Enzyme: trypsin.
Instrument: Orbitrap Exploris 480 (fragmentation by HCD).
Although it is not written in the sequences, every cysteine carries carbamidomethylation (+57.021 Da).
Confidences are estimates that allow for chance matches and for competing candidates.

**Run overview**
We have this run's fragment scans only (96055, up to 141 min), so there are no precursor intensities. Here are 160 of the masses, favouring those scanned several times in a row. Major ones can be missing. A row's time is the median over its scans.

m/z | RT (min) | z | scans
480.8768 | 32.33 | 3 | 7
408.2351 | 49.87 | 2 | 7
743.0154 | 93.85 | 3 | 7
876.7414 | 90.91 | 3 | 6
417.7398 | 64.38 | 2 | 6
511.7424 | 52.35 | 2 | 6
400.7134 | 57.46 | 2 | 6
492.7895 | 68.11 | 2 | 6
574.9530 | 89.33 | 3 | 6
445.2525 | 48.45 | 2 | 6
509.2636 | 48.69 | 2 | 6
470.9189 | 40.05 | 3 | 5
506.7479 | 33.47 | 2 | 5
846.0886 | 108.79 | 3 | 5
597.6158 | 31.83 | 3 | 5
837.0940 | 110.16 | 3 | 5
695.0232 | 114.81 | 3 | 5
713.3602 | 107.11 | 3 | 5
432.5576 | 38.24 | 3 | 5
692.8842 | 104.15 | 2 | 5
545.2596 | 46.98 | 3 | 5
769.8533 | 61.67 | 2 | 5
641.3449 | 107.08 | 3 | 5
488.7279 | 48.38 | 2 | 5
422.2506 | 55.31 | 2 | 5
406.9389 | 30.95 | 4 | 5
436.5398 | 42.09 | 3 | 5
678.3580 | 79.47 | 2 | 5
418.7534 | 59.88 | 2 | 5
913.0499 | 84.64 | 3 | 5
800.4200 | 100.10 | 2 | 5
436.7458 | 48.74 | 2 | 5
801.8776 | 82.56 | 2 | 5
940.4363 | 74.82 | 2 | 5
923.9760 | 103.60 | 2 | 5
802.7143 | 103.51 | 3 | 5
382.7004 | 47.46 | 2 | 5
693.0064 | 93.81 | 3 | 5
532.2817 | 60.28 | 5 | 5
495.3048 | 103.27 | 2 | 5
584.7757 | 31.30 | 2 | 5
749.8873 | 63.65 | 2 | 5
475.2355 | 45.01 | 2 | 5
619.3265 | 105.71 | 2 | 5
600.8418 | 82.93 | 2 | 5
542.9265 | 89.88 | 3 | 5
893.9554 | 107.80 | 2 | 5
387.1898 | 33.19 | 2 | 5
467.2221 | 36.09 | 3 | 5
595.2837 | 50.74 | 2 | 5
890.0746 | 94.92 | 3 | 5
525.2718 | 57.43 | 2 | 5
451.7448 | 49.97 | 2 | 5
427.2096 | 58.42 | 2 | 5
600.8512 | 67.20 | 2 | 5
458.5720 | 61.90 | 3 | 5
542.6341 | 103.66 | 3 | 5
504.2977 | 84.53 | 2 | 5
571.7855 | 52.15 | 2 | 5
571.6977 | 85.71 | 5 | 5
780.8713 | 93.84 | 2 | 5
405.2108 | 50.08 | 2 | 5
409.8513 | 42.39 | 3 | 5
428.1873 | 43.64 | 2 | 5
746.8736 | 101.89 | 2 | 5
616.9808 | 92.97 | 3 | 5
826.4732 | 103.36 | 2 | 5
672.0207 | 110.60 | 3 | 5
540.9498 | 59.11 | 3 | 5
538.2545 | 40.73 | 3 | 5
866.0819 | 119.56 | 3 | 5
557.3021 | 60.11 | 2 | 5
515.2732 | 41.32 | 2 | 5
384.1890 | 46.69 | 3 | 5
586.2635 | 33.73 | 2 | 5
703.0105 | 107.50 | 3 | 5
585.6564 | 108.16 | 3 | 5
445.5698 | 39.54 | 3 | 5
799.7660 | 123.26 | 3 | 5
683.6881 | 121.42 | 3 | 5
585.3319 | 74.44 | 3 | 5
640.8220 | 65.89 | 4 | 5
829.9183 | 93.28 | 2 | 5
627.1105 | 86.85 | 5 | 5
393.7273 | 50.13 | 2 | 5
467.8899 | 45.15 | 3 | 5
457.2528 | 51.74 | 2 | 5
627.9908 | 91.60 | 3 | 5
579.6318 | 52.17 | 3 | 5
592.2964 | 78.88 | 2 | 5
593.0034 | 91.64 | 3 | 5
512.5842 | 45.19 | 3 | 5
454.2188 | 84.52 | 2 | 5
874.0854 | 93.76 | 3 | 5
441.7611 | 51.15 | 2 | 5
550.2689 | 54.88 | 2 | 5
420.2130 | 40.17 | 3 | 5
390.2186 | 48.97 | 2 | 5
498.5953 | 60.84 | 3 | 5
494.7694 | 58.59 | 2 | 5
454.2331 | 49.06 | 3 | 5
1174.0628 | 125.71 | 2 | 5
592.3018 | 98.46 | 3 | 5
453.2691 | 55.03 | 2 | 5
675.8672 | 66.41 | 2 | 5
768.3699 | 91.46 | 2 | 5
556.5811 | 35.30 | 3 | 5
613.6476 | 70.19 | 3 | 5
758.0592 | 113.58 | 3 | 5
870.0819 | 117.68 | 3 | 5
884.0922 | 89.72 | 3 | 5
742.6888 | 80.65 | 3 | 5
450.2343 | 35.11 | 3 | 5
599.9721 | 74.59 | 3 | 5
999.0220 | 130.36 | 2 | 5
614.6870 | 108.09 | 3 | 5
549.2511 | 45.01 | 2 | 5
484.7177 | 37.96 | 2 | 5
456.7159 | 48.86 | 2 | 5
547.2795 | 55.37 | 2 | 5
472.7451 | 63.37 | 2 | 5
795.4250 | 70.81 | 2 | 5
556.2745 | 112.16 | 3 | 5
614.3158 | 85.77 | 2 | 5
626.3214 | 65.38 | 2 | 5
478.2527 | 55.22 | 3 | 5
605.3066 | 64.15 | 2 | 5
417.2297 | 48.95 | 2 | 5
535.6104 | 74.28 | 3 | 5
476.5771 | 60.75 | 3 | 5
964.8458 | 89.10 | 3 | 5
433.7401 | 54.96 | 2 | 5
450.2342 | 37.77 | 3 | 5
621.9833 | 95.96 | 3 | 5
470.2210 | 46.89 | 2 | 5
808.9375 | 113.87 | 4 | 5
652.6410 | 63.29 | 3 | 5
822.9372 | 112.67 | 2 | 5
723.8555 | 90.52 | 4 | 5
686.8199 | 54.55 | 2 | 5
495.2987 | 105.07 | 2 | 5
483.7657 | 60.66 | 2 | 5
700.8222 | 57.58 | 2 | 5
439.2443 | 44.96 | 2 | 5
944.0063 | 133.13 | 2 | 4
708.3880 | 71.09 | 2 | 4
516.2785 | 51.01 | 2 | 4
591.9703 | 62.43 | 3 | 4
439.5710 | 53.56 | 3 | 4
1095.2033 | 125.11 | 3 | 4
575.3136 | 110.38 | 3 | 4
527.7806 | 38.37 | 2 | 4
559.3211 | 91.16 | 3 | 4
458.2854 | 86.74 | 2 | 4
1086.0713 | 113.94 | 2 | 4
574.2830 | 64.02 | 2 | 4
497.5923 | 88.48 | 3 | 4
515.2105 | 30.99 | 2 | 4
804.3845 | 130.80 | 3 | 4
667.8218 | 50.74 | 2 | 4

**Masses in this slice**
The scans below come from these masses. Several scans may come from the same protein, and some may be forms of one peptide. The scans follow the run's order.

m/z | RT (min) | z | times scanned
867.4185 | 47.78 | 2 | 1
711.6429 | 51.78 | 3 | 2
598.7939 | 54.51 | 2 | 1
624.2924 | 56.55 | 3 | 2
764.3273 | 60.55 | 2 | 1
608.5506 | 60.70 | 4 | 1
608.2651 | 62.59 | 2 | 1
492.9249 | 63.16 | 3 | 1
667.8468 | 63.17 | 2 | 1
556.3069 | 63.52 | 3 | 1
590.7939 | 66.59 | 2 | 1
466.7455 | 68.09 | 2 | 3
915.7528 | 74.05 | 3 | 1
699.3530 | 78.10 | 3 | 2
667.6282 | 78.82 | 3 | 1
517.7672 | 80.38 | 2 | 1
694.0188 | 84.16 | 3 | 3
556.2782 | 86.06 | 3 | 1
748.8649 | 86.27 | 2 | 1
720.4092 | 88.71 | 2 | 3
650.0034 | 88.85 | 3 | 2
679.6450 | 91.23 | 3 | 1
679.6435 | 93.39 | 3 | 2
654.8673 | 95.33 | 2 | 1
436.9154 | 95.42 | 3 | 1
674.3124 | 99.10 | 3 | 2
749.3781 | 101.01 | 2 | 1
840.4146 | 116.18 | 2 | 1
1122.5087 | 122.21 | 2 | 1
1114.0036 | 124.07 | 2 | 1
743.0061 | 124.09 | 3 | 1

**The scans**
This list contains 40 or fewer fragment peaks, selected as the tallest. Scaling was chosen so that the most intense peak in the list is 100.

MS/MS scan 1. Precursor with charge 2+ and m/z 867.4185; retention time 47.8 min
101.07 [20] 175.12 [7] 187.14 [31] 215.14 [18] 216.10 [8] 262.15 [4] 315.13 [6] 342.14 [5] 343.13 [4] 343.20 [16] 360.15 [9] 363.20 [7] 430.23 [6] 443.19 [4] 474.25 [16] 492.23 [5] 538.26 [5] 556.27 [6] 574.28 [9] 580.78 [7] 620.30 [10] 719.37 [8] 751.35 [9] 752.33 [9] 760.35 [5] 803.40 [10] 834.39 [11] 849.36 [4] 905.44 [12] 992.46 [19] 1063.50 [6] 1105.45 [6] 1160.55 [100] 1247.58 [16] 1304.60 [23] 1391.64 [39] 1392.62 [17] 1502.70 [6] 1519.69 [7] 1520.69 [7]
ID: TIQSGSPASADVQETSR, 0.99
Protein: Uncharacterized protein (RL3495, Q1MDJ4, Rhizobium johnstonii)
Ions assigned: 175.12 = y1, 262.15 = y2, 363.20 = y3, 492.23 = y4, 620.30 = y5, 719.37 = y6, 834.39 = y7, 905.44 = y8, 992.46 = y9, 1063.50 = y10, 1160.55 = y11, 580.78 = y11++, 1247.58 = y12, 1304.60 = y13, 1391.64 = y14, 1519.69 = y15, 760.35 = y15++, 215.14 = b2, 343.20 = b3, 430.23 = b4, 574.28 = b6, 751.35 = y15-H2O++, 556.27 = b6-H2O, 187.14 = a2, 216.10 = int. QS, 360.15 = int. QSGS, 101.07 = imm(Q), 1520.69 = y15 iso1

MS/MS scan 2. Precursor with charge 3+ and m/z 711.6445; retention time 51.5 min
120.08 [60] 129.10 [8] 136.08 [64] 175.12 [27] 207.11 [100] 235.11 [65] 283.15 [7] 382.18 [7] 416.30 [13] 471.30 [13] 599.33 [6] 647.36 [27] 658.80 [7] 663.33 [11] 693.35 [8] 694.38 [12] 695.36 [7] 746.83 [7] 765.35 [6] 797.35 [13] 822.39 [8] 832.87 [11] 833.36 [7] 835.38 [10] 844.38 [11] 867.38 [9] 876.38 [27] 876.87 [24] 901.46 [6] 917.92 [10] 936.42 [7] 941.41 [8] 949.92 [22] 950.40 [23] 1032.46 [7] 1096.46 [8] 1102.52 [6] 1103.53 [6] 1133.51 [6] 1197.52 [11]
ID: AYFSATSAHTCTGDGGGM(ox)VAR, 0.99
Protein: Succinate dehydrogenase flavoprotein subunit (sdhA, Q1MAV5, Rhizobium johnstonii)
Ions assigned: 175.12 = y1, 663.33 = y7, 835.38 = y9, 1096.46 = y11, 746.83 = y15++, 797.35 = y16++, 832.87 = y17++, 876.38 = y18++, 949.92 = y19++, 235.11 = b2, 382.18 = b3, 936.42 = b9, 1197.52 = b11, 599.33 = y7-CH4SO, 1032.46 = y11-CH4SO, 1133.51 = y12-CH4SO, 765.35 = y16-CH4SO++, 844.38 = y18-CH4SO++, 867.38 = y18-H2O++, 917.92 = y19-CH4SO++, 941.41 = y19-NH3++, 207.11 = a2, 120.08 = imm(F), 136.08 = imm(Y)

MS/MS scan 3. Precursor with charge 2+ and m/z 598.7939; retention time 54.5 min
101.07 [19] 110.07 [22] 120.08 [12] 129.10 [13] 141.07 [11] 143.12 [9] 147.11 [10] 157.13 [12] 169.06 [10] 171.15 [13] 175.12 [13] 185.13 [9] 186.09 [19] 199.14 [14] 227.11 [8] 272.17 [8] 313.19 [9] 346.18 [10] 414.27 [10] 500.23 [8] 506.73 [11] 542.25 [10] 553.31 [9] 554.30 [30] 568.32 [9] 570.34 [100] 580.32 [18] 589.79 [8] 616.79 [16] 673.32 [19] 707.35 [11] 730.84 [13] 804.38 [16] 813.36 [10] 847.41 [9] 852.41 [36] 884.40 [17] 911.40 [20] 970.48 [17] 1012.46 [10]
ID: ATLGM(ox)AEQGFR, 0.70; alternatively ALTGM(ox)AEQGFR, 0.15
The order of two neighbouring residues is in doubt.
Protein: Succinate dehydrogenase flavoprotein subunit (sdhA, Q1MAV5, Rhizobium johnstonii), if the peptide is right
Ions assigned (best match): 175.12 = y1, 707.35 = y6, 911.40 = y8, 847.41 = y8-CH4SO, 589.79 = prec-H2O++, 101.07 = imm(Q), 120.08 = imm(F)

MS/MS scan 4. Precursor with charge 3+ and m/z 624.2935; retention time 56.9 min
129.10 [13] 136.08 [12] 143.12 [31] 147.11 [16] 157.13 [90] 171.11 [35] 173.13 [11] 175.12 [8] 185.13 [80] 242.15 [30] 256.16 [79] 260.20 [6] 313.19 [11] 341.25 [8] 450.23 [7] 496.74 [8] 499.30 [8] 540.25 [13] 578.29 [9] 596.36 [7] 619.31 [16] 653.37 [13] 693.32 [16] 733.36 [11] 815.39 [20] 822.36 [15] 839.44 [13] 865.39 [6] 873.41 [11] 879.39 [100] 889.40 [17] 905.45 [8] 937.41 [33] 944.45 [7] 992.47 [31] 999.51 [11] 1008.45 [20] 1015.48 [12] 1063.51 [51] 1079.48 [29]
ID: PFGGHMQNYGEGPPVQR, 0.85; alternatively something else, 0.15
Protein: Succinate dehydrogenase flavoprotein subunit (sdhA, Q1MAV5, Rhizobium johnstonii)
Ions assigned: 175.12 = y1, 499.30 = y4, 596.36 = y5, 653.37 = y6, 839.44 = y8, 136.08 = imm(Y)

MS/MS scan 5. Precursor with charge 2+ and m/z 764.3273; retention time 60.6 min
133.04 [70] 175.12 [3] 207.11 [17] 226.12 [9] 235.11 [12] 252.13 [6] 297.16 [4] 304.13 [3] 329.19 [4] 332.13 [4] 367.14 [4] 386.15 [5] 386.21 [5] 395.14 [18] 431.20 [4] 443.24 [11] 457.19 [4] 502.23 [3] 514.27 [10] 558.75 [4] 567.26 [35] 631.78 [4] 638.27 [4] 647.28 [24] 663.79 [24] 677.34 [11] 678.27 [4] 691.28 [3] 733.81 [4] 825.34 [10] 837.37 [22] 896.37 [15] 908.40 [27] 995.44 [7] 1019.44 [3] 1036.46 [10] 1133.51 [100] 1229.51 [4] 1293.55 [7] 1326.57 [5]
ID: SFCPQACYAGGPGR, 0.99
Protein: Cupin type-2 domain-containing protein (pRL110462, Q1M5S4, Rhizobium johnstonii)
Ions assigned: 175.12 = y1, 329.19 = y3, 386.21 = y4, 443.24 = y5, 514.27 = y6, 677.34 = y7, 837.37 = y8, 908.40 = y9, 1036.46 = y10, 1133.51 = y11, 567.26 = y11++, 1293.55 = y12, 647.28 = y12++, 235.11 = b2, 395.14 = b3, 691.28 = b6, 1019.44 = y10-NH3, 558.75 = y11-NH3++, 207.11 = a2, 367.14 = a3, 226.12 = int. PQ, 297.16 = int. PQA, 386.15 = int. CPQ, 457.19 = int. CPQA, 133.04 = imm(C(cam))
Looks chimeric with: TTPSM(ox)VAFSDDGER [z=2] - 678.27 = y6, 825.34 = y7, 896.37 = y8, 995.44 = y9, 1229.51 = y11, 1326.57 = y12

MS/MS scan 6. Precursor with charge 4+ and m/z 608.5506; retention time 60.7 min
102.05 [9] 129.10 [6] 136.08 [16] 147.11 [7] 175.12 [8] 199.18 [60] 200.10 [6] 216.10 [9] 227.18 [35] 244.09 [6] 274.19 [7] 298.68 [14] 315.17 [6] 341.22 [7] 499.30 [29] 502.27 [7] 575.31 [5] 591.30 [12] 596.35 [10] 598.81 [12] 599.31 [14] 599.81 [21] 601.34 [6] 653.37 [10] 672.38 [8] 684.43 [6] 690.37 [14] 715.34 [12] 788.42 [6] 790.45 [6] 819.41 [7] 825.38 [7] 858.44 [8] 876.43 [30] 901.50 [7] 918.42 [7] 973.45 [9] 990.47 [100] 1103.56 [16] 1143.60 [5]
Against scan 4, the neutral mass is about 560.31 Da heavier. The peaks in common include that scan's y1, y4, y5 and y6.
ID: IYQRPFGGHMQNYGEGPPVQR, 0.90
Protein: Succinate dehydrogenase flavoprotein subunit (sdhA, Q1MAV5, Rhizobium johnstonii)
Ions assigned: 175.12 = y1, 499.30 = y4, 596.35 = y5, 298.68 = y5++, 653.37 = y6, 715.34 = b12++, 825.38 = b14++, 918.42 = b16++, 244.09 = int. GEG, 102.05 = imm(E), 136.08 = imm(Y)
Looks chimeric with: ILNGEVTDEVK [z=2] - 147.11 = y1, 227.18 = b2, 341.22 = b3, 591.30 = y5, 690.37 = y6, 819.41 = y7, 876.43 = y8, 990.47 = y9, 1103.56 = y10

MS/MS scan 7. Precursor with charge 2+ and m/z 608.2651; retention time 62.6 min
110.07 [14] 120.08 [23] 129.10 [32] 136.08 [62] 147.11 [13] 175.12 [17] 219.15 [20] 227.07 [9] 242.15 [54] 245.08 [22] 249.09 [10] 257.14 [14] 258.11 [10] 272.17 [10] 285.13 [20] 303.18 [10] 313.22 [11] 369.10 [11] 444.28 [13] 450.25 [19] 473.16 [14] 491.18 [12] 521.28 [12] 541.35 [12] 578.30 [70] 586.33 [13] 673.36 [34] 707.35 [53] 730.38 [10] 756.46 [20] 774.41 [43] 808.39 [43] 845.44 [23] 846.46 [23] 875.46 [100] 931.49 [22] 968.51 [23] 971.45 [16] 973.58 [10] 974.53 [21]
ID: EDYTEGAFAGR, 0.99
Protein: Succinate dehydrogenase flavoprotein subunit (sdhA, Q1MAV5, Rhizobium johnstonii)
Ions assigned: 175.12 = y1, 303.18 = y3, 450.25 = y4, 521.28 = y5, 578.30 = y6, 707.35 = y7, 808.39 = y8, 971.45 = y9, 245.08 = b2, 227.07 = b2-H2O, 491.18 = b4-H2O, 258.11 = int. EGA, 120.08 = imm(F), 136.08 = imm(Y)
Looks chimeric with: AGLVTTSSLNPR [z=2] - 242.15 = b3, 272.17 = y2, 586.33 = y5, 673.36 = y6, 774.41 = y7, 875.46 = y8, 974.53 = y9

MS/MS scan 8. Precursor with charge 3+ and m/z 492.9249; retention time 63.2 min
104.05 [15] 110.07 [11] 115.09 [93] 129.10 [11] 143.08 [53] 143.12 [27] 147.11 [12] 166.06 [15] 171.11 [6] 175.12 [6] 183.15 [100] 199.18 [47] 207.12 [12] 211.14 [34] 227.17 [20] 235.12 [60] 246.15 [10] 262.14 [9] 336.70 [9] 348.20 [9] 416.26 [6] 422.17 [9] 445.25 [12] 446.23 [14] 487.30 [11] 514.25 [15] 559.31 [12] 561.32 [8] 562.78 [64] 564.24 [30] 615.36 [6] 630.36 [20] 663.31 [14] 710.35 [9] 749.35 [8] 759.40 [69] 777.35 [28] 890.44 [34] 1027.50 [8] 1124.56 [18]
ID: AAPIPHLNVAACDK, 0.99
Protein: Succinate dehydrogenase flavoprotein subunit (sdhA, Q1MAV5, Rhizobium johnstonii)
Ions assigned: 147.11 = y1, 262.14 = y2, 422.17 = y3, 564.24 = y5, 663.31 = y6, 777.35 = y7, 890.44 = y8, 1027.50 = y9, 514.25 = y9++, 562.78 = y10++, 143.08 = b2, 129.10 = y1-H2O, 115.09 = a2, 143.12 = int. VA-CO, 171.11 = int. VA, 183.15 = int. PI-CO, 207.12 = int. PH-CO, 211.14 = int. PI, 235.12 = int. PH, 348.20 = int. IPH, 445.25 = int. PIPH, 561.32 = int. PHLNV, 110.07 = imm(H)
Looks chimeric with: IIEAIAEAR [z=2] - 175.12 = y1, 227.17 = b2, 246.15 = y2, 446.23 = y4, 559.31 = y5, 630.36 = y6, 759.40 = y7

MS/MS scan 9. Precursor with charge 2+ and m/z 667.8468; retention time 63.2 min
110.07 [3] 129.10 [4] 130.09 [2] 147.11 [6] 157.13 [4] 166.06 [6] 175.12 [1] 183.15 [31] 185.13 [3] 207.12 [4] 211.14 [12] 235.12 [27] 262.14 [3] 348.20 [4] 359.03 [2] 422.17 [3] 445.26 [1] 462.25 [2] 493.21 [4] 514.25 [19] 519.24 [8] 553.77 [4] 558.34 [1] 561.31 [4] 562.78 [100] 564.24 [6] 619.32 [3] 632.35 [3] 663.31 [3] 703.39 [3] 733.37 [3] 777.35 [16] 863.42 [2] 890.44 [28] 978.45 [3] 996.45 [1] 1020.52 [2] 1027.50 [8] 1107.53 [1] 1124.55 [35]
Compared with scan 8, the neutral mass is about 142.07 Da lighter. The peaks in common include that scan's y3, y5, y6, y7, y8, y9, y9++ and y10++.
ID: PIPHLNVAACDK, 0.99
Protein: Succinate dehydrogenase flavoprotein subunit (sdhA, Q1MAV5, Rhizobium johnstonii)
Ions assigned: 147.11 = y1, 262.14 = y2, 422.17 = y3, 493.21 = y4, 564.24 = y5, 663.31 = y6, 777.35 = y7, 890.44 = y8, 1027.50 = y9, 514.25 = y9++, 1124.55 = y10, 562.78 = y10++, 619.32 = y11++, 211.14 = b2, 558.34 = b5, 129.10 = y1-H2O, 130.09 = y1-NH3, 1107.53 = y10-NH3, 553.77 = y10-H2O++, 183.15 = a2, 207.12 = int. PH-CO, 235.12 = int. PH, 348.20 = int. IPH, 462.25 = int. PHLN, 561.31 = int. PHLNV, 632.35 = int. PHLNVA, 110.07 = imm(H)

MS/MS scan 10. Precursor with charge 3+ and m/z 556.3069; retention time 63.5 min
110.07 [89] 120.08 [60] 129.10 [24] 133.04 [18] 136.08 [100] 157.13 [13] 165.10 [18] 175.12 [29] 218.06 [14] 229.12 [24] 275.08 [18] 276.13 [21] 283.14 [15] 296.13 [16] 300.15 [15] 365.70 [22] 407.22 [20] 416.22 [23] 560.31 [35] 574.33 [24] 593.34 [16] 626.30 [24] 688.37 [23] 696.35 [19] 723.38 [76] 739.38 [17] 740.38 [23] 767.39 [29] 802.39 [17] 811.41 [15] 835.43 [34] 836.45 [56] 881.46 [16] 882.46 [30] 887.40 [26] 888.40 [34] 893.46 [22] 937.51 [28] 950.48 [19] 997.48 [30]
ID: TGHAILHTLYGQSLR, 0.99
Protein: Succinate dehydrogenase flavoprotein subunit (sdhA, Q1MAV5, Rhizobium johnstonii)
Ions assigned: 175.12 = y1, 560.31 = y5, 723.38 = y6, 937.51 = y8, 296.13 = b3, 593.34 = b6, 365.70 = b7++, 416.22 = b8++, 407.22 = b8-H2O++, 110.07 = imm(H), 136.08 = imm(Y)

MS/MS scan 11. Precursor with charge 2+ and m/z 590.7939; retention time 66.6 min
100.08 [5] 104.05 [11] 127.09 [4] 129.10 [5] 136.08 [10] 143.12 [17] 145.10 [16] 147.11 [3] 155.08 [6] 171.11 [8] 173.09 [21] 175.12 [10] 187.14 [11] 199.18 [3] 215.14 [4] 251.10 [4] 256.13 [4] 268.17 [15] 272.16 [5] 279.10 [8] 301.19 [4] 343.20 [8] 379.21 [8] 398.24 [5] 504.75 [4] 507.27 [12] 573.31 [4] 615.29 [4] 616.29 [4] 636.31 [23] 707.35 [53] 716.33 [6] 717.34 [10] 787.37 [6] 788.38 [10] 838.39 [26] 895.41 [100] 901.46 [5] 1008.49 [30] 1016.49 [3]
ID: ATLGMAEQGFR, 0.99
Protein: Succinate dehydrogenase flavoprotein subunit (sdhA, Q1MAV5, Rhizobium johnstonii)
Ions assigned: 175.12 = y1, 379.21 = y3, 507.27 = y4, 636.31 = y5, 707.35 = y6, 838.39 = y7, 895.41 = y8, 1008.49 = y9, 504.75 = y9++, 173.09 = b2, 343.20 = b4, 155.08 = b2-H2O, 268.17 = b3-H2O, 145.10 = a2, 143.12 = int. LG-CO, 171.11 = int. LG, 187.14 = int. TL-CO, 215.14 = int. TL, 272.16 = int. TLG, 104.05 = imm(M)

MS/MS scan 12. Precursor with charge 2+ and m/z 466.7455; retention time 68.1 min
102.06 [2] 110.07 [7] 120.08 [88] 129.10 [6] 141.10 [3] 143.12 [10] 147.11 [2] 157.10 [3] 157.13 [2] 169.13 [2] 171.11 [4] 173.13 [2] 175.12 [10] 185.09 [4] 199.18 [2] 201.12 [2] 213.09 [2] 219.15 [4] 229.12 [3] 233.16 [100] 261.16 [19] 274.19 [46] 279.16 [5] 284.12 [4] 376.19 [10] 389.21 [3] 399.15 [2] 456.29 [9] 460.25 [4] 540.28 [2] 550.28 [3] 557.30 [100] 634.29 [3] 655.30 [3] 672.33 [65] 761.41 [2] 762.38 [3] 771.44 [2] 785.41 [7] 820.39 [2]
ID: FIDPADVR, 0.99
Protein: Cupin type-2 domain-containing protein (pRL110462, Q1M5S4, Rhizobium johnstonii)
Ions assigned: 175.12 = y1, 274.19 = y2, 389.21 = y3, 460.25 = y4, 557.30 = y5, 279.16 = y5++, 672.33 = y6, 785.41 = y7, 261.16 = b2, 376.19 = b3, 540.28 = y5-NH3, 655.30 = y6-NH3, 233.16 = a2, 185.09 = int. DP-CO, 201.12 = int. ID-CO, 213.09 = int. DP, 229.12 = int. ID, 284.12 = int. DPA, 399.15 = int. DPAD, 120.08 = imm(F)

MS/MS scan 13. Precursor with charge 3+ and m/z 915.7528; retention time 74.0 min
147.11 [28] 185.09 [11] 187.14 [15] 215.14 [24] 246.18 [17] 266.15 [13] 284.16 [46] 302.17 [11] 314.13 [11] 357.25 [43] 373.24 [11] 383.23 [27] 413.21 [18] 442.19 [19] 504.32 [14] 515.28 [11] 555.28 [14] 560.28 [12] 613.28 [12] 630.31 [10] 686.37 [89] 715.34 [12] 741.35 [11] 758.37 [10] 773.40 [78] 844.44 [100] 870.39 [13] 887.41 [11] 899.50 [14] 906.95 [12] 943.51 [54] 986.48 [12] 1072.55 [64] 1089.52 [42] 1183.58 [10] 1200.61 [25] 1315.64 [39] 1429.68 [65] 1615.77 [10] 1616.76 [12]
ID: SPEQLQNEAAAANSNMPEHLSDTYK, 0.90
Protein: Uncharacterized protein (RL3495, Q1MDJ4, Rhizobium johnstonii)
Ions assigned: 147.11 = y1, 613.28 = y5, 1089.52 = y9, 185.09 = b2, 314.13 = b3, 442.19 = b4, 555.28 = b5

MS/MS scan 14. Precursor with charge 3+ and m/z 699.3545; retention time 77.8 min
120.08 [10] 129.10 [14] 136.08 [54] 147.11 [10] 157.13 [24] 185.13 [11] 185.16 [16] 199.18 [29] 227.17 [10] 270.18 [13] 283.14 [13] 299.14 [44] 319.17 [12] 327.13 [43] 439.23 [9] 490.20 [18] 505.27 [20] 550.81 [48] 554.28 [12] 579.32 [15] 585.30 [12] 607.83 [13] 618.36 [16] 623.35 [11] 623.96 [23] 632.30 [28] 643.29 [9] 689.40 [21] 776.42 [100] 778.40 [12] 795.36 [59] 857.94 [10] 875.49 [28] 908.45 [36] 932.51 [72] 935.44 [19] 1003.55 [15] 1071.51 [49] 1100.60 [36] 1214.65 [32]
ID: IIPGLMSVGEAGCASVHGANR, 0.40; alternatively something else, 0.60
Ions assigned: 554.28 = y5, 643.29 = y13++, 935.44 = y19++, 623.96 = y19+++, 227.17 = b2, 199.18 = a2

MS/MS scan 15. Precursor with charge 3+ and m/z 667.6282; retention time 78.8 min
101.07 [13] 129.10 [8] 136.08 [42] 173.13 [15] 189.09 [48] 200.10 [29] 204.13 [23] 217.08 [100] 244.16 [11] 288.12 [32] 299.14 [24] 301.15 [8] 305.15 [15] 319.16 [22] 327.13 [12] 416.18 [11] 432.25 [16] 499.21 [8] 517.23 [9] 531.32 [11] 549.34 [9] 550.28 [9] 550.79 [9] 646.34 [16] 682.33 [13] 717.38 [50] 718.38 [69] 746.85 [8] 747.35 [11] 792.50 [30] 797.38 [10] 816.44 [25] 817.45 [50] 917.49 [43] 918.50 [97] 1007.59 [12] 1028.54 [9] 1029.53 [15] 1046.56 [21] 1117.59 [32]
ID: EDYTEGAFAGRDDVNWR, 0.60; alternatively something else, 0.40
Protein: Succinate dehydrogenase flavoprotein subunit (sdhA, Q1MAV5, Rhizobium johnstonii), if the peptide is right
Ions assigned: 682.33 = y12++, 746.85 = y13++, 797.38 = y14++, 217.08 = a2, 136.08 = imm(Y), 747.35 = y13++ iso1
Looks chimeric with: SEAQTVADVLDGK [z=2] - 204.13 = y2, 288.12 = b3, 319.16 = y3, 416.18 = b4, 432.25 = y4, 517.23 = b5, 531.32 = y5, 646.34 = y6, 717.38 = y7, 816.44 = y8, 917.49 = y9

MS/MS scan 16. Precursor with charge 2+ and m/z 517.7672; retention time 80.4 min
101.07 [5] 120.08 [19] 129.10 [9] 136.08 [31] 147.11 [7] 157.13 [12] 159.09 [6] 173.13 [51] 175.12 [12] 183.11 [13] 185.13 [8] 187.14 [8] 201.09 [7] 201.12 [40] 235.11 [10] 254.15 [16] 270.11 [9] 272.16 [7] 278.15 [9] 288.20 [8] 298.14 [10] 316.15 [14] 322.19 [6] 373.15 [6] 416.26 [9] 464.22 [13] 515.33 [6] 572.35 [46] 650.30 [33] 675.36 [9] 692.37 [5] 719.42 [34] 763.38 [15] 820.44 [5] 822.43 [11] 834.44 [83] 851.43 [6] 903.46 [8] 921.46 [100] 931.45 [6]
ID: ISAIWGEMK, 0.90
Protein: Succinate dehydrogenase flavoprotein subunit (sdhA, Q1MAV5, Rhizobium johnstonii)
Ions assigned: 147.11 = y1, 278.15 = y2, 464.22 = y4, 650.30 = y5, 763.38 = y6, 201.12 = b2, 272.16 = b3, 129.10 = y1-H2O, 183.11 = b2-H2O, 254.15 = b3-H2O, 173.13 = a2, 157.13 = int. AI-CO, 185.13 = int. AI, 373.15 = int. WGE, 159.09 = imm(W)
Looks chimeric with: LSDFGVQLR [z=2] - 175.12 = y1, 288.20 = y2, 316.15 = b3, 416.26 = y3, 515.33 = y4, 572.35 = y5, 719.42 = y6

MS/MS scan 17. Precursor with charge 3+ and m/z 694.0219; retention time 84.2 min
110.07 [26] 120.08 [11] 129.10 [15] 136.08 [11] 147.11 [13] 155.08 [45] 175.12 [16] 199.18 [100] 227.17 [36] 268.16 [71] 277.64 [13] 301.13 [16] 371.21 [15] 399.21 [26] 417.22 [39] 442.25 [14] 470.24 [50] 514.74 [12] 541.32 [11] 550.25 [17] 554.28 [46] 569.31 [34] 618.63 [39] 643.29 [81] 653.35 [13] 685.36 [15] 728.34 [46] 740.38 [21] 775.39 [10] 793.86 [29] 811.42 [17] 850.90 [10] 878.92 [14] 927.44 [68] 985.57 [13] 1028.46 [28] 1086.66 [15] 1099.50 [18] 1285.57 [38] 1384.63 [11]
ID: IIPGLMAVGEAGCASVHGANR, 0.99
Protein: Succinate dehydrogenase flavoprotein subunit (sdhA, Q1MAV5, Rhizobium johnstonii)
Ions assigned: 175.12 = y1, 417.22 = y4, 554.28 = y5, 277.64 = y5++, 653.35 = y6, 740.38 = y7, 811.42 = y8, 1028.46 = y10, 514.74 = y10++, 1099.50 = y11, 550.25 = y11++, 1285.57 = y13, 643.29 = y13++, 1384.63 = y14, 728.34 = y15++, 793.86 = y16++, 878.92 = y18++, 927.44 = y19++, 618.63 = y19+++, 227.17 = b2, 399.21 = y4-H2O, 199.18 = a2, 155.08 = int. PG, 268.16 = int. IPG, 470.24 = int. PGLMA, 569.31 = int. PGLMAV, 110.07 = imm(H)

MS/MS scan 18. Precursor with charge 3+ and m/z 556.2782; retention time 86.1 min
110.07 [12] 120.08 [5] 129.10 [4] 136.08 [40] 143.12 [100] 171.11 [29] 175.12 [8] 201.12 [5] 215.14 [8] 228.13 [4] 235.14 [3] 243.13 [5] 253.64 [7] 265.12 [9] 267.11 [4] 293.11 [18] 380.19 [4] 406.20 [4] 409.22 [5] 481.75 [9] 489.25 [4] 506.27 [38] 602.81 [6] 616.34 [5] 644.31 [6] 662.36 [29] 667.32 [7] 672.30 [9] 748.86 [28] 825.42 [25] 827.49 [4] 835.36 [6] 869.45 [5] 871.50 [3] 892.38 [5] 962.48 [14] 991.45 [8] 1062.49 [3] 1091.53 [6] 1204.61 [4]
ID: AVYELEHYGVPFSR, 0.99
Protein: Succinate dehydrogenase flavoprotein subunit (sdhA, Q1MAV5, Rhizobium johnstonii)
Ions assigned: 175.12 = y1, 409.22 = y3, 506.27 = y4, 253.64 = y4++, 662.36 = y6, 825.42 = y7, 962.48 = y8, 481.75 = y8++, 1091.53 = y9, 1204.61 = y10, 602.81 = y10++, 667.32 = y11++, 748.86 = y12++, 171.11 = b2, 1062.49 = b9, 489.25 = y4-NH3, 143.12 = a2, 215.14 = int. EL-CO, 243.13 = int. EL, 265.12 = int. YE-CO, 267.11 = int. EH, 293.11 = int. YE, 380.19 = int. LEH, 406.20 = int. YEL, 110.07 = imm(H), 120.08 = imm(F), 136.08 = imm(Y)

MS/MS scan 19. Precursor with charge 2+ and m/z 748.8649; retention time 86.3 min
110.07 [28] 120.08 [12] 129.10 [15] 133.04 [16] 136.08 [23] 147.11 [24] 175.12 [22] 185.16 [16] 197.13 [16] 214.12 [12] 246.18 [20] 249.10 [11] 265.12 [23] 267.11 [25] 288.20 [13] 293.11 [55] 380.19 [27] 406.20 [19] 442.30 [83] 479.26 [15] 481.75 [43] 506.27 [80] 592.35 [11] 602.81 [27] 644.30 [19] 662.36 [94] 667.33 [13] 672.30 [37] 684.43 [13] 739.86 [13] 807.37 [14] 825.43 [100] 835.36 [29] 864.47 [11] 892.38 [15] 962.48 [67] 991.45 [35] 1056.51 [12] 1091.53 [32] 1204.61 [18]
Against scan 18, the neutral mass is about 170.10 Da lighter. Recurring here: that scan's y6, y7, y8, y8++, y9, y10, y10++ and y11++. Moved by the same mass: that scan's b9 to 892.38 (b7 here).
ID: YELEHYGVPFSR, 0.99
Protein: Succinate dehydrogenase flavoprotein subunit (sdhA, Q1MAV5, Rhizobium johnstonii)
Ions assigned: 175.12 = y1, 506.27 = y4, 662.36 = y6, 825.43 = y7, 962.48 = y8, 481.75 = y8++, 1091.53 = y9, 1204.61 = y10, 602.81 = y10++, 667.33 = y11++, 293.11 = b2, 406.20 = b3, 672.30 = b5, 835.36 = b6, 892.38 = b7, 991.45 = b8, 265.12 = a2, 644.30 = a5, 807.37 = a6, 739.86 = prec-H2O++, 197.13 = int. VP, 249.10 = int. EH-H2O, 267.11 = int. EH, 380.19 = int. LEH, 110.07 = imm(H), 120.08 = imm(F), 136.08 = imm(Y)

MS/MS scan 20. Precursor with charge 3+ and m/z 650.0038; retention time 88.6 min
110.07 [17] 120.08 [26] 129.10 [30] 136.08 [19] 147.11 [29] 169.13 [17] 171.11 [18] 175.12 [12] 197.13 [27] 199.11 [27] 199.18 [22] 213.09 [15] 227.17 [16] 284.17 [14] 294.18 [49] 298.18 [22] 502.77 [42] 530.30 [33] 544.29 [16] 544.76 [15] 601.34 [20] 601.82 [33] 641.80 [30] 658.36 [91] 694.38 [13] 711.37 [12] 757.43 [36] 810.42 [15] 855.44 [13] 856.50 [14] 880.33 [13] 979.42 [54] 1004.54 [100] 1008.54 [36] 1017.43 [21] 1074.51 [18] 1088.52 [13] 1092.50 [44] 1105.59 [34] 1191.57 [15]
ID: YVDHSYDVIVVGAGGAGLR, 0.90
Protein: Succinate dehydrogenase flavoprotein subunit (sdhA, Q1MAV5, Rhizobium johnstonii)
Ions assigned: 175.12 = y1, 530.30 = y6, 601.34 = y7, 658.36 = y8, 757.43 = y9, 856.50 = y10, 979.42 = b8, 1092.50 = b9, 1191.57 = b10, 110.07 = imm(H), 136.08 = imm(Y)

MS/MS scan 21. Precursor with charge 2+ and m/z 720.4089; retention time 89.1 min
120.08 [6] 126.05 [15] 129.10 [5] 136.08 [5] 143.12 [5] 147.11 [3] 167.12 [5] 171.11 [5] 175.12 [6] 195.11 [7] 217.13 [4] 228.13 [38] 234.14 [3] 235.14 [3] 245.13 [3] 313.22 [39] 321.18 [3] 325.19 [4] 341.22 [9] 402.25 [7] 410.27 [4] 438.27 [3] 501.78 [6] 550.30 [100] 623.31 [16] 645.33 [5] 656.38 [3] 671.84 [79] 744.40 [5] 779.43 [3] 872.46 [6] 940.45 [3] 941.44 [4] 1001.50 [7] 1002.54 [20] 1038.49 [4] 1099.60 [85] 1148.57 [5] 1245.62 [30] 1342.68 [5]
ID: LGGLPPQTELLSSK, 0.99
Protein: Cupin type-2 domain-containing protein (pRL110462, Q1M5S4, Rhizobium johnstonii)
Ions assigned: 147.11 = y1, 234.14 = y2, 321.18 = y3, 1002.54 = y9, 501.78 = y9++, 1099.60 = y10, 550.30 = y10++, 171.11 = b2, 228.13 = b3, 341.22 = b4, 438.27 = b5, 129.10 = y1-H2O, 143.12 = a2, 313.22 = a4, 410.27 = a5, 167.12 = int. PP-CO, 195.11 = int. PP, 325.19 = int. GGLP

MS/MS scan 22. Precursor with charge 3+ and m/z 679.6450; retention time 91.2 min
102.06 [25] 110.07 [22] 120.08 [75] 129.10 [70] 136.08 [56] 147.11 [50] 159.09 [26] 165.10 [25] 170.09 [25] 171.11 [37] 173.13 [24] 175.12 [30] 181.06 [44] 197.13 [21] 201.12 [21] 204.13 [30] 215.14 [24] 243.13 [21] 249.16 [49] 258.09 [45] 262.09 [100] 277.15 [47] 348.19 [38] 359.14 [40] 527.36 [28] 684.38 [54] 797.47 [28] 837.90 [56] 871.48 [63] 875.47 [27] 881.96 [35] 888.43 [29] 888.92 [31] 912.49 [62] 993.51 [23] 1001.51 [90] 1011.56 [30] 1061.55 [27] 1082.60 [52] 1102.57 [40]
ID: NM(ox)TPDSWQWHLYDTVK, 0.90
Protein: Succinate dehydrogenase flavoprotein subunit (sdhA, Q1MAV5, Rhizobium johnstonii)
Ions assigned: 147.11 = y1, 875.47 = y7, 1061.55 = y8, 837.90 = y13++, 888.43 = y14++, 262.09 = b2, 129.10 = y1-H2O, 110.07 = imm(H), 136.08 = imm(Y), 159.09 = imm(W)

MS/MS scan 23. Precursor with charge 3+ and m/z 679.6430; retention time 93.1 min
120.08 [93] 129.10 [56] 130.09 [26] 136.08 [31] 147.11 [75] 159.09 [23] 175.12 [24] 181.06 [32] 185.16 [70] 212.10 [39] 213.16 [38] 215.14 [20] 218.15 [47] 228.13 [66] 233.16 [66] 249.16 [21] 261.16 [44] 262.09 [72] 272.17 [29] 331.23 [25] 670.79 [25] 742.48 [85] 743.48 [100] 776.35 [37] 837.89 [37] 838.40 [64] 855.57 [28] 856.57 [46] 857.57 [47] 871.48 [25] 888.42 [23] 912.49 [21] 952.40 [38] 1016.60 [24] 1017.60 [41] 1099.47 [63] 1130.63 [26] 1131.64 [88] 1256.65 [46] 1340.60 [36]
The same precursor as scan 22, but 2 min later. Recurring here: that scan's b2, y1, y13++ and y14++.
ID: NM(ox)TPDSWQWHLYDTVK, 0.60; alternatively something else, 0.40
Protein: Succinate dehydrogenase flavoprotein subunit (sdhA, Q1MAV5, Rhizobium johnstonii), if the peptide is right
Ions assigned: 147.11 = y1, 837.89 = y13++, 888.42 = y14++, 262.09 = b2, 129.10 = y1-H2O, 130.09 = y1-NH3, 136.08 = imm(Y), 159.09 = imm(W), 838.40 = y13++ iso1

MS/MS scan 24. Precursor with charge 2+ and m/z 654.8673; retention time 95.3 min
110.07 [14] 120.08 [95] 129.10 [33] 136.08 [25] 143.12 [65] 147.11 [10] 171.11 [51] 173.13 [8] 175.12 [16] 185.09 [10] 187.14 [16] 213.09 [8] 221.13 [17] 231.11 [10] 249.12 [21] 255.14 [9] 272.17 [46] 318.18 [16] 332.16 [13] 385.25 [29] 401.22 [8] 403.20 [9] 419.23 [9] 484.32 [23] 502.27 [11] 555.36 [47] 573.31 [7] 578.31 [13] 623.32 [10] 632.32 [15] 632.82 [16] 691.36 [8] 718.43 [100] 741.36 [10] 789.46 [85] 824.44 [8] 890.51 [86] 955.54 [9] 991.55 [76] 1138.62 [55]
ID: AVFTTAYAVIPR, 0.99
Protein: Cupin type-2 domain-containing protein (pRL110462, Q1M5S4, Rhizobium johnstonii)
Ions assigned: 175.12 = y1, 272.17 = y2, 385.25 = y3, 484.32 = y4, 555.36 = y5, 718.43 = y6, 789.46 = y7, 890.51 = y8, 991.55 = y9, 1138.62 = y10, 171.11 = b2, 318.18 = b3, 419.23 = b4, 255.14 = y2-NH3, 401.22 = b4-H2O, 502.27 = b5-H2O, 573.31 = b6-H2O, 143.12 = a2, 221.13 = int. FT-CO, 231.11 = int. FT-H2O, 249.12 = int. FT, 120.08 = imm(F), 136.08 = imm(Y)

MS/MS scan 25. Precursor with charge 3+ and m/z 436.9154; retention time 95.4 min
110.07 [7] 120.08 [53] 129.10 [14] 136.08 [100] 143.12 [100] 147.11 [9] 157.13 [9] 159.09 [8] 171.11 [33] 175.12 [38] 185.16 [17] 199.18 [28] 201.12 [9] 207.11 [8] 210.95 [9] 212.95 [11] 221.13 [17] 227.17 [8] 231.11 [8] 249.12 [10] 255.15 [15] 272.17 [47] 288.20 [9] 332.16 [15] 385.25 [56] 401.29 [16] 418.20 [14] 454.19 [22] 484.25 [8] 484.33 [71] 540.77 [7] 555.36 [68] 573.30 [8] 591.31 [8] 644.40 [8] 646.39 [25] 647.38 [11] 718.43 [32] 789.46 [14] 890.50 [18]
The same neutral mass as scan 24, in a different charge state and at about the same time. Shared peaks include that scan's y1, y2, y3, y4, y5, y6, y7 and y8.
ID: AVFTTAYAVIPR, 0.99
Protein: Cupin type-2 domain-containing protein (pRL110462, Q1M5S4, Rhizobium johnstonii)
Ions assigned: 175.12 = y1, 272.17 = y2, 385.25 = y3, 484.33 = y4, 555.36 = y5, 718.43 = y6, 789.46 = y7, 890.50 = y8, 171.11 = b2, 591.31 = b6, 255.15 = y2-NH3, 573.30 = b6-H2O, 143.12 = a2, 221.13 = int. FT-CO, 231.11 = int. FT-H2O, 249.12 = int. FT, 120.08 = imm(F), 136.08 = imm(Y)

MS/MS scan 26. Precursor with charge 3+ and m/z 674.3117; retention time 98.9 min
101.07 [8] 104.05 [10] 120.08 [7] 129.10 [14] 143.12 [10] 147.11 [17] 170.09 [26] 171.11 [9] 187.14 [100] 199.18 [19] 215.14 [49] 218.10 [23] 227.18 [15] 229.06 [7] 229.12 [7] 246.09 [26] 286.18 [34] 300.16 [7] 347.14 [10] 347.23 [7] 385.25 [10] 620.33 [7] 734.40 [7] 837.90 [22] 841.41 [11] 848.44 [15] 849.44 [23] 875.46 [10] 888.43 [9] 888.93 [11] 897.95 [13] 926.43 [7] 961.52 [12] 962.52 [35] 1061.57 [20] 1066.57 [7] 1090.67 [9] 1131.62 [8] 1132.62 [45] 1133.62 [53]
Relative to scan 22, this peptide measures about 16.00 Da lighter. Shared peaks include scan 22's y1, y7, y13++ and y14++. Shifted by that mass: scan 22's b2 to 246.09.
ID: NMTPDSWQWHLYDTVK, 0.90
Protein: Succinate dehydrogenase flavoprotein subunit (sdhA, Q1MAV5, Rhizobium johnstonii)
Ions assigned: 147.11 = y1, 347.23 = y3, 875.46 = y7, 837.90 = y13++, 888.43 = y14++, 246.09 = b2, 347.14 = b3, 129.10 = y1-H2O, 229.06 = b2-NH3, 218.10 = a2, 101.07 = imm(Q), 104.05 = imm(M), 888.93 = y14++ iso1
Looks chimeric with: TIAVLDLATETAK [z=2] - 215.14 = b2, 286.18 = b3, 385.25 = b4, 620.33 = y6, 961.52 = y9, 1131.62 = y11

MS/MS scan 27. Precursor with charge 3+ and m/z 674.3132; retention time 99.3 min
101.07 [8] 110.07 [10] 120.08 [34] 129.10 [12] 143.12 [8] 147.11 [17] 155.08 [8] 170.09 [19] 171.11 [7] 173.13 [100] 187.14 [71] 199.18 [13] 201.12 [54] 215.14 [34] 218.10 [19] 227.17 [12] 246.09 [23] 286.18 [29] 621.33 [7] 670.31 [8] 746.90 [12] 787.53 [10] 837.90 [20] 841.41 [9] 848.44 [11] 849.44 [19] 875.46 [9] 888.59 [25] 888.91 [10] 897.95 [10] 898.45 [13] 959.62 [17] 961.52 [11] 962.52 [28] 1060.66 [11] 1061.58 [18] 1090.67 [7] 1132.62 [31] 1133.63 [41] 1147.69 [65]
Same precursor as scan 26 and at about the same time. The peaks in common include that scan's b2, y1, y7 and y13++.
ID: NMTPDSWQWHLYDTVK, 0.90
Protein: Succinate dehydrogenase flavoprotein subunit (sdhA, Q1MAV5, Rhizobium johnstonii)
Ions assigned: 147.11 = y1, 875.46 = y7, 837.90 = y13++, 246.09 = b2, 129.10 = y1-H2O, 218.10 = a2, 101.07 = imm(Q), 110.07 = imm(H)
Looks chimeric with: TVSTATLTTVLLK [z=2] - 201.12 = b2, 787.53 = y7, 959.62 = y9, 1060.66 = y10, 1147.69 = y11

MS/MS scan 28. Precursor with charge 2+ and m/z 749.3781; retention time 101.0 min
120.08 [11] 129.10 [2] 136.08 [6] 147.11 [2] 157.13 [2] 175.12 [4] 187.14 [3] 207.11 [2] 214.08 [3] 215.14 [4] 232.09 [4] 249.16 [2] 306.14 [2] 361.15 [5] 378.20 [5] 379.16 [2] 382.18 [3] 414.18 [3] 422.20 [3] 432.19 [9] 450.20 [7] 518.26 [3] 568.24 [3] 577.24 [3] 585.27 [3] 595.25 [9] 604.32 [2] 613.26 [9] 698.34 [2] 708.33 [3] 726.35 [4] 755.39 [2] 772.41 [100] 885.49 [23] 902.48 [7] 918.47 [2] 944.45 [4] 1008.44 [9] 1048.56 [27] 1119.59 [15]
ID: SGSFAYIPAGSVWR, 0.50; alternatively SGSFAYLPAGSVWR, 0.50
I/L variants: identical fragment masses.
Protein: Cupin type-2 domain-containing protein (pRL110462, Q1M5S4, Rhizobium johnstonii)
Ions assigned (best match): 175.12 = y1, 604.32 = y5, 772.41 = y7, 885.49 = y8, 1048.56 = y9, 1119.59 = y10, 232.09 = b3, 379.16 = b4, 450.20 = b5, 613.26 = b6, 726.35 = b7, 755.39 = y7-NH3, 214.08 = b3-H2O, 361.15 = b4-H2O, 432.19 = b5-H2O, 595.25 = b6-H2O, 708.33 = b7-H2O, 422.20 = a5, 585.27 = a6, 306.14 = int. SFA, 382.18 = int. FAY, 120.08 = imm(F), 136.08 = imm(Y)

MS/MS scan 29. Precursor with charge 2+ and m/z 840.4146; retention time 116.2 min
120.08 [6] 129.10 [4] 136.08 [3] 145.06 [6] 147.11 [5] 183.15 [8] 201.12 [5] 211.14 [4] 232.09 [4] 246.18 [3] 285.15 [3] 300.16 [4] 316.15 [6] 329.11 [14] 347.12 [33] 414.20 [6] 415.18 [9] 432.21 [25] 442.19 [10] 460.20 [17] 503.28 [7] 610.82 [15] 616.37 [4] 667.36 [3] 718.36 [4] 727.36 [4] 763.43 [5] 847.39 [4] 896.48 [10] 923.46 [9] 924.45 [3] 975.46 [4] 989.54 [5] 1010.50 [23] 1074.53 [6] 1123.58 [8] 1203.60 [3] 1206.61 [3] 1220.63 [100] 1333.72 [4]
ID: SGSDLPLSCFIEQVK, 0.99
Protein: Uncharacterized protein (RL3495, Q1MDJ4, Rhizobium johnstonii)
Ions assigned: 147.11 = y1, 246.18 = y2, 503.28 = y4, 616.37 = y5, 763.43 = y6, 923.46 = y7, 1010.50 = y8, 1123.58 = y9, 1220.63 = y10, 610.82 = y10++, 1333.72 = y11, 667.36 = y11++, 145.06 = b2, 232.09 = b3, 347.12 = b4, 460.20 = b5, 129.10 = y1-H2O, 1203.60 = y10-NH3, 329.11 = b4-H2O, 442.19 = b5-H2O, 432.21 = a5, 183.15 = int. LP-CO, 201.12 = int. LS, 211.14 = int. LP, 316.15 = int. SDL, 718.36 = int. PLSCFI, 120.08 = imm(F)

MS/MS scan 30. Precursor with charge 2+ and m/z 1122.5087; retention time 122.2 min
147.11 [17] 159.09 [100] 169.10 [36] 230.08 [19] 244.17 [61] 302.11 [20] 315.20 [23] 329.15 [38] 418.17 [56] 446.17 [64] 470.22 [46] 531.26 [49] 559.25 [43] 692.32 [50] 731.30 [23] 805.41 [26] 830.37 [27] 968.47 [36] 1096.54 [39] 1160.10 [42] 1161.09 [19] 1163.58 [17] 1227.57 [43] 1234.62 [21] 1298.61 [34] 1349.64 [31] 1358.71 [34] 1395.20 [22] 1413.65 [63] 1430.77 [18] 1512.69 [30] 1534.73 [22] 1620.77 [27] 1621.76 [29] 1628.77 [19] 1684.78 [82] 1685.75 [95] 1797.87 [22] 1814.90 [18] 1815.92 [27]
ID: GSDWLGDVDAMQYLTM(ox)EAPK picked at isotope +1, 0.99
Protein: Succinate dehydrogenase flavoprotein subunit (sdhA, Q1MAV5, Rhizobium johnstonii)
Ions assigned: 147.11 = y1, 244.17 = y2, 315.20 = y3, 692.32 = y6, 805.41 = y7, 968.47 = y8, 1096.54 = y9, 1227.57 = y10, 1298.61 = y11, 1413.65 = y12, 1512.69 = y13, 1684.78 = y15, 1797.87 = y16, 446.17 = b4, 559.25 = b5, 731.30 = b7, 830.37 = b8, 1163.58 = y10-CH4SO, 1234.62 = y11-CH4SO, 1349.64 = y12-CH4SO, 418.17 = a4, 531.26 = a5, 169.10 = int. AP, 302.11 = int. DW, 159.09 = imm(W)

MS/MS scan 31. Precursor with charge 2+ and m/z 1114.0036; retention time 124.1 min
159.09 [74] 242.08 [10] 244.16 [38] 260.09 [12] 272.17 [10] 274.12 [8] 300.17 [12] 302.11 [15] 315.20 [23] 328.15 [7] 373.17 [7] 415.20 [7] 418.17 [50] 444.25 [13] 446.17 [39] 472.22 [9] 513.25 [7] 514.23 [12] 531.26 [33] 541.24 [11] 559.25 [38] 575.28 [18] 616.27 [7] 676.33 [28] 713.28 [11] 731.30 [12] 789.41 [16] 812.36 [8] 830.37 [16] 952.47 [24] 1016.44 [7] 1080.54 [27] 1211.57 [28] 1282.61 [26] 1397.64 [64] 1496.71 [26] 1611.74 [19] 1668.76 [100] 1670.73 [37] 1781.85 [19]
ID: GSDWLGDVDAMQYLTMEAPK, 0.99
Protein: Succinate dehydrogenase flavoprotein subunit (sdhA, Q1MAV5, Rhizobium johnstonii)
Ions assigned: 244.16 = y2, 315.20 = y3, 444.25 = y4, 575.28 = y5, 676.33 = y6, 789.41 = y7, 952.47 = y8, 1080.54 = y9, 1211.57 = y10, 1282.61 = y11, 1397.64 = y12, 1496.71 = y13, 1611.74 = y14, 1668.76 = y15, 1781.85 = y16, 260.09 = b3, 446.17 = b4, 559.25 = b5, 616.27 = b6, 731.30 = b7, 830.37 = b8, 1016.44 = b10, 242.08 = b3-H2O, 541.24 = b5-H2O, 713.28 = b7-H2O, 812.36 = b8-H2O, 418.17 = a4, 531.26 = a5, 272.17 = int. WL-CO, 274.12 = int. DW-CO, 300.17 = int. WL, 302.11 = int. DW, 415.20 = int. DWL, 472.22 = int. DWLG, 159.09 = imm(W)

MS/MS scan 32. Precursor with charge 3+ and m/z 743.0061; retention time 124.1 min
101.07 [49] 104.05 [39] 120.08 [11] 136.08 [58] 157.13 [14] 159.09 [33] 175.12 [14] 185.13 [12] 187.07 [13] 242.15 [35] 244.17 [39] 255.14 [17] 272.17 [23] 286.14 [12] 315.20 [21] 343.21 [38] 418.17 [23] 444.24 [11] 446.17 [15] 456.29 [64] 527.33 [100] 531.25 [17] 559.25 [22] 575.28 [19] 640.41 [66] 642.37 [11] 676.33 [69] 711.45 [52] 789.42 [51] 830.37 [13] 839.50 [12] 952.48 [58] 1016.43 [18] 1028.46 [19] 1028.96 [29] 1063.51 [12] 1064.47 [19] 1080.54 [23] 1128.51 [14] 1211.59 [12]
The same neutral mass as scan 31, in a different charge state and at about the same time. Recurring here: that scan's y3, y4, y5, y6, y7, y8, y9 and y10.
ID: GSDWLGDVDAMQYLTMEAPK, 0.99
Protein: Succinate dehydrogenase flavoprotein subunit (sdhA, Q1MAV5, Rhizobium johnstonii)
Ions assigned: 244.17 = y2, 315.20 = y3, 444.24 = y4, 575.28 = y5, 676.33 = y6, 789.42 = y7, 952.48 = y8, 1080.54 = y9, 1211.59 = y10, 446.17 = b4, 559.25 = b5, 830.37 = b8, 1016.43 = b10, 1063.51 = y9-NH3, 418.17 = a4, 531.25 = a5, 187.07 = int. DA, 286.14 = int. LGD, 101.07 = imm(Q), 104.05 = imm(M), 136.08 = imm(Y), 159.09 = imm(W)

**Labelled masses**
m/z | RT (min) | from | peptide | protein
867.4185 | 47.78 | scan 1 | TIQSGSPASADVQETSR | Uncharacterized protein (Q1MDJ4)
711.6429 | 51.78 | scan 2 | AYFSATSAHTCTGDGGGM(ox)VAR | sdhA
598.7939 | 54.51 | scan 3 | ATLGM(ox)AEQGFR (uncertain) | sdhA, if the peptide is right
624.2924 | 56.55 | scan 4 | PFGGHMQNYGEGPPVQR | sdhA
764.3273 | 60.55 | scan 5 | SFCPQACYAGGPGR | Cupin type-2 domain-containing protein (Q1M5S4)
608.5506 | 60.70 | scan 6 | IYQRPFGGHMQNYGEGPPVQR | sdhA
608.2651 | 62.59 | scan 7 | EDYTEGAFAGR | sdhA
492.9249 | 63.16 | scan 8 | AAPIPHLNVAACDK | sdhA
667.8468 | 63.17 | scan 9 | PIPHLNVAACDK | sdhA
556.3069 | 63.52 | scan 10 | TGHAILHTLYGQSLR | sdhA
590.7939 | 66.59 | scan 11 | ATLGMAEQGFR | sdhA
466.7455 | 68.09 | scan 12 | FIDPADVR | Cupin type-2 domain-containing protein (Q1M5S4)
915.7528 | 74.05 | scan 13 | SPEQLQNEAAAANSNMPEHLSDTYK | Uncharacterized protein (Q1MDJ4)
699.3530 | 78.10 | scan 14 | IIPGLMSVGEAGCASVHGANR (only a guess) | -
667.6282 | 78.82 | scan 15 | EDYTEGAFAGRDDVNWR (uncertain) | sdhA, if the peptide is right
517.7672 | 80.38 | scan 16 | ISAIWGEMK | sdhA
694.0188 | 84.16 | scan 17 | IIPGLMAVGEAGCASVHGANR | sdhA
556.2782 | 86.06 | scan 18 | AVYELEHYGVPFSR | sdhA
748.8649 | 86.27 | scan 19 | YELEHYGVPFSR | sdhA
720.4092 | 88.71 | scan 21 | LGGLPPQTELLSSK | Cupin type-2 domain-containing protein (Q1M5S4)
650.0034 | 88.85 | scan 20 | YVDHSYDVIVVGAGGAGLR | sdhA
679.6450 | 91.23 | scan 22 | NM(ox)TPDSWQWHLYDTVK | sdhA
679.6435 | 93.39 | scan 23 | NM(ox)TPDSWQWHLYDTVK (uncertain) | sdhA, if the peptide is right
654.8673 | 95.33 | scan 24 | AVFTTAYAVIPR | Cupin type-2 domain-containing protein (Q1M5S4)
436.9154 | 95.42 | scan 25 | AVFTTAYAVIPR | Cupin type-2 domain-containing protein (Q1M5S4)
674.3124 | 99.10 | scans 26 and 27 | NMTPDSWQWHLYDTVK | sdhA
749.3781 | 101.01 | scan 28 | SGSFAYIPAGSVWR (I or L uncertain) | Cupin type-2 domain-containing protein (Q1M5S4)
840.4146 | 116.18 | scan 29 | SGSDLPLSCFIEQVK | Uncharacterized protein (Q1MDJ4)
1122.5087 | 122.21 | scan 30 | GSDWLGDVDAMQYLTM(ox)EAPK picked at isotope +1 | sdhA
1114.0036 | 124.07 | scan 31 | GSDWLGDVDAMQYLTMEAPK | sdhA
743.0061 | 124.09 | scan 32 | GSDWLGDVDAMQYLTMEAPK | sdhA

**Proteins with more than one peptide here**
- Scans 1, 13 and 29: 3 peptides of Uncharacterized protein (RL3495, Q1MDJ4, Rhizobium johnstonii). These scans cover residues 13-29, 48-62 and 70-94 of its 100 residues.
- Scans 2, 4, 6, 7, 8, 9, 10, 11, 16, 17, 18, 19, 20, 22, 26, 27, 30, 31 and 32: 15 peptides of Succinate dehydrogenase flavoprotein subunit (sdhA, Q1MAV5, Rhizobium johnstonii). These scans cover residues 15-44, 71-120, 126-146, 154-168, 222-242, 392-412, 439-452, 500-508 and 556-566 of its 613 residues. Scans 3, 15 and 23 may belong here too.
- Scans 5, 12, 21, 24, 25 and 28: 5 peptides of Cupin type-2 domain-containing protein (pRL110462, Q1M5S4, Rhizobium johnstonii). These scans cover residues 9-34, 113-126, 180-187 and 243-256 of its 272 residues.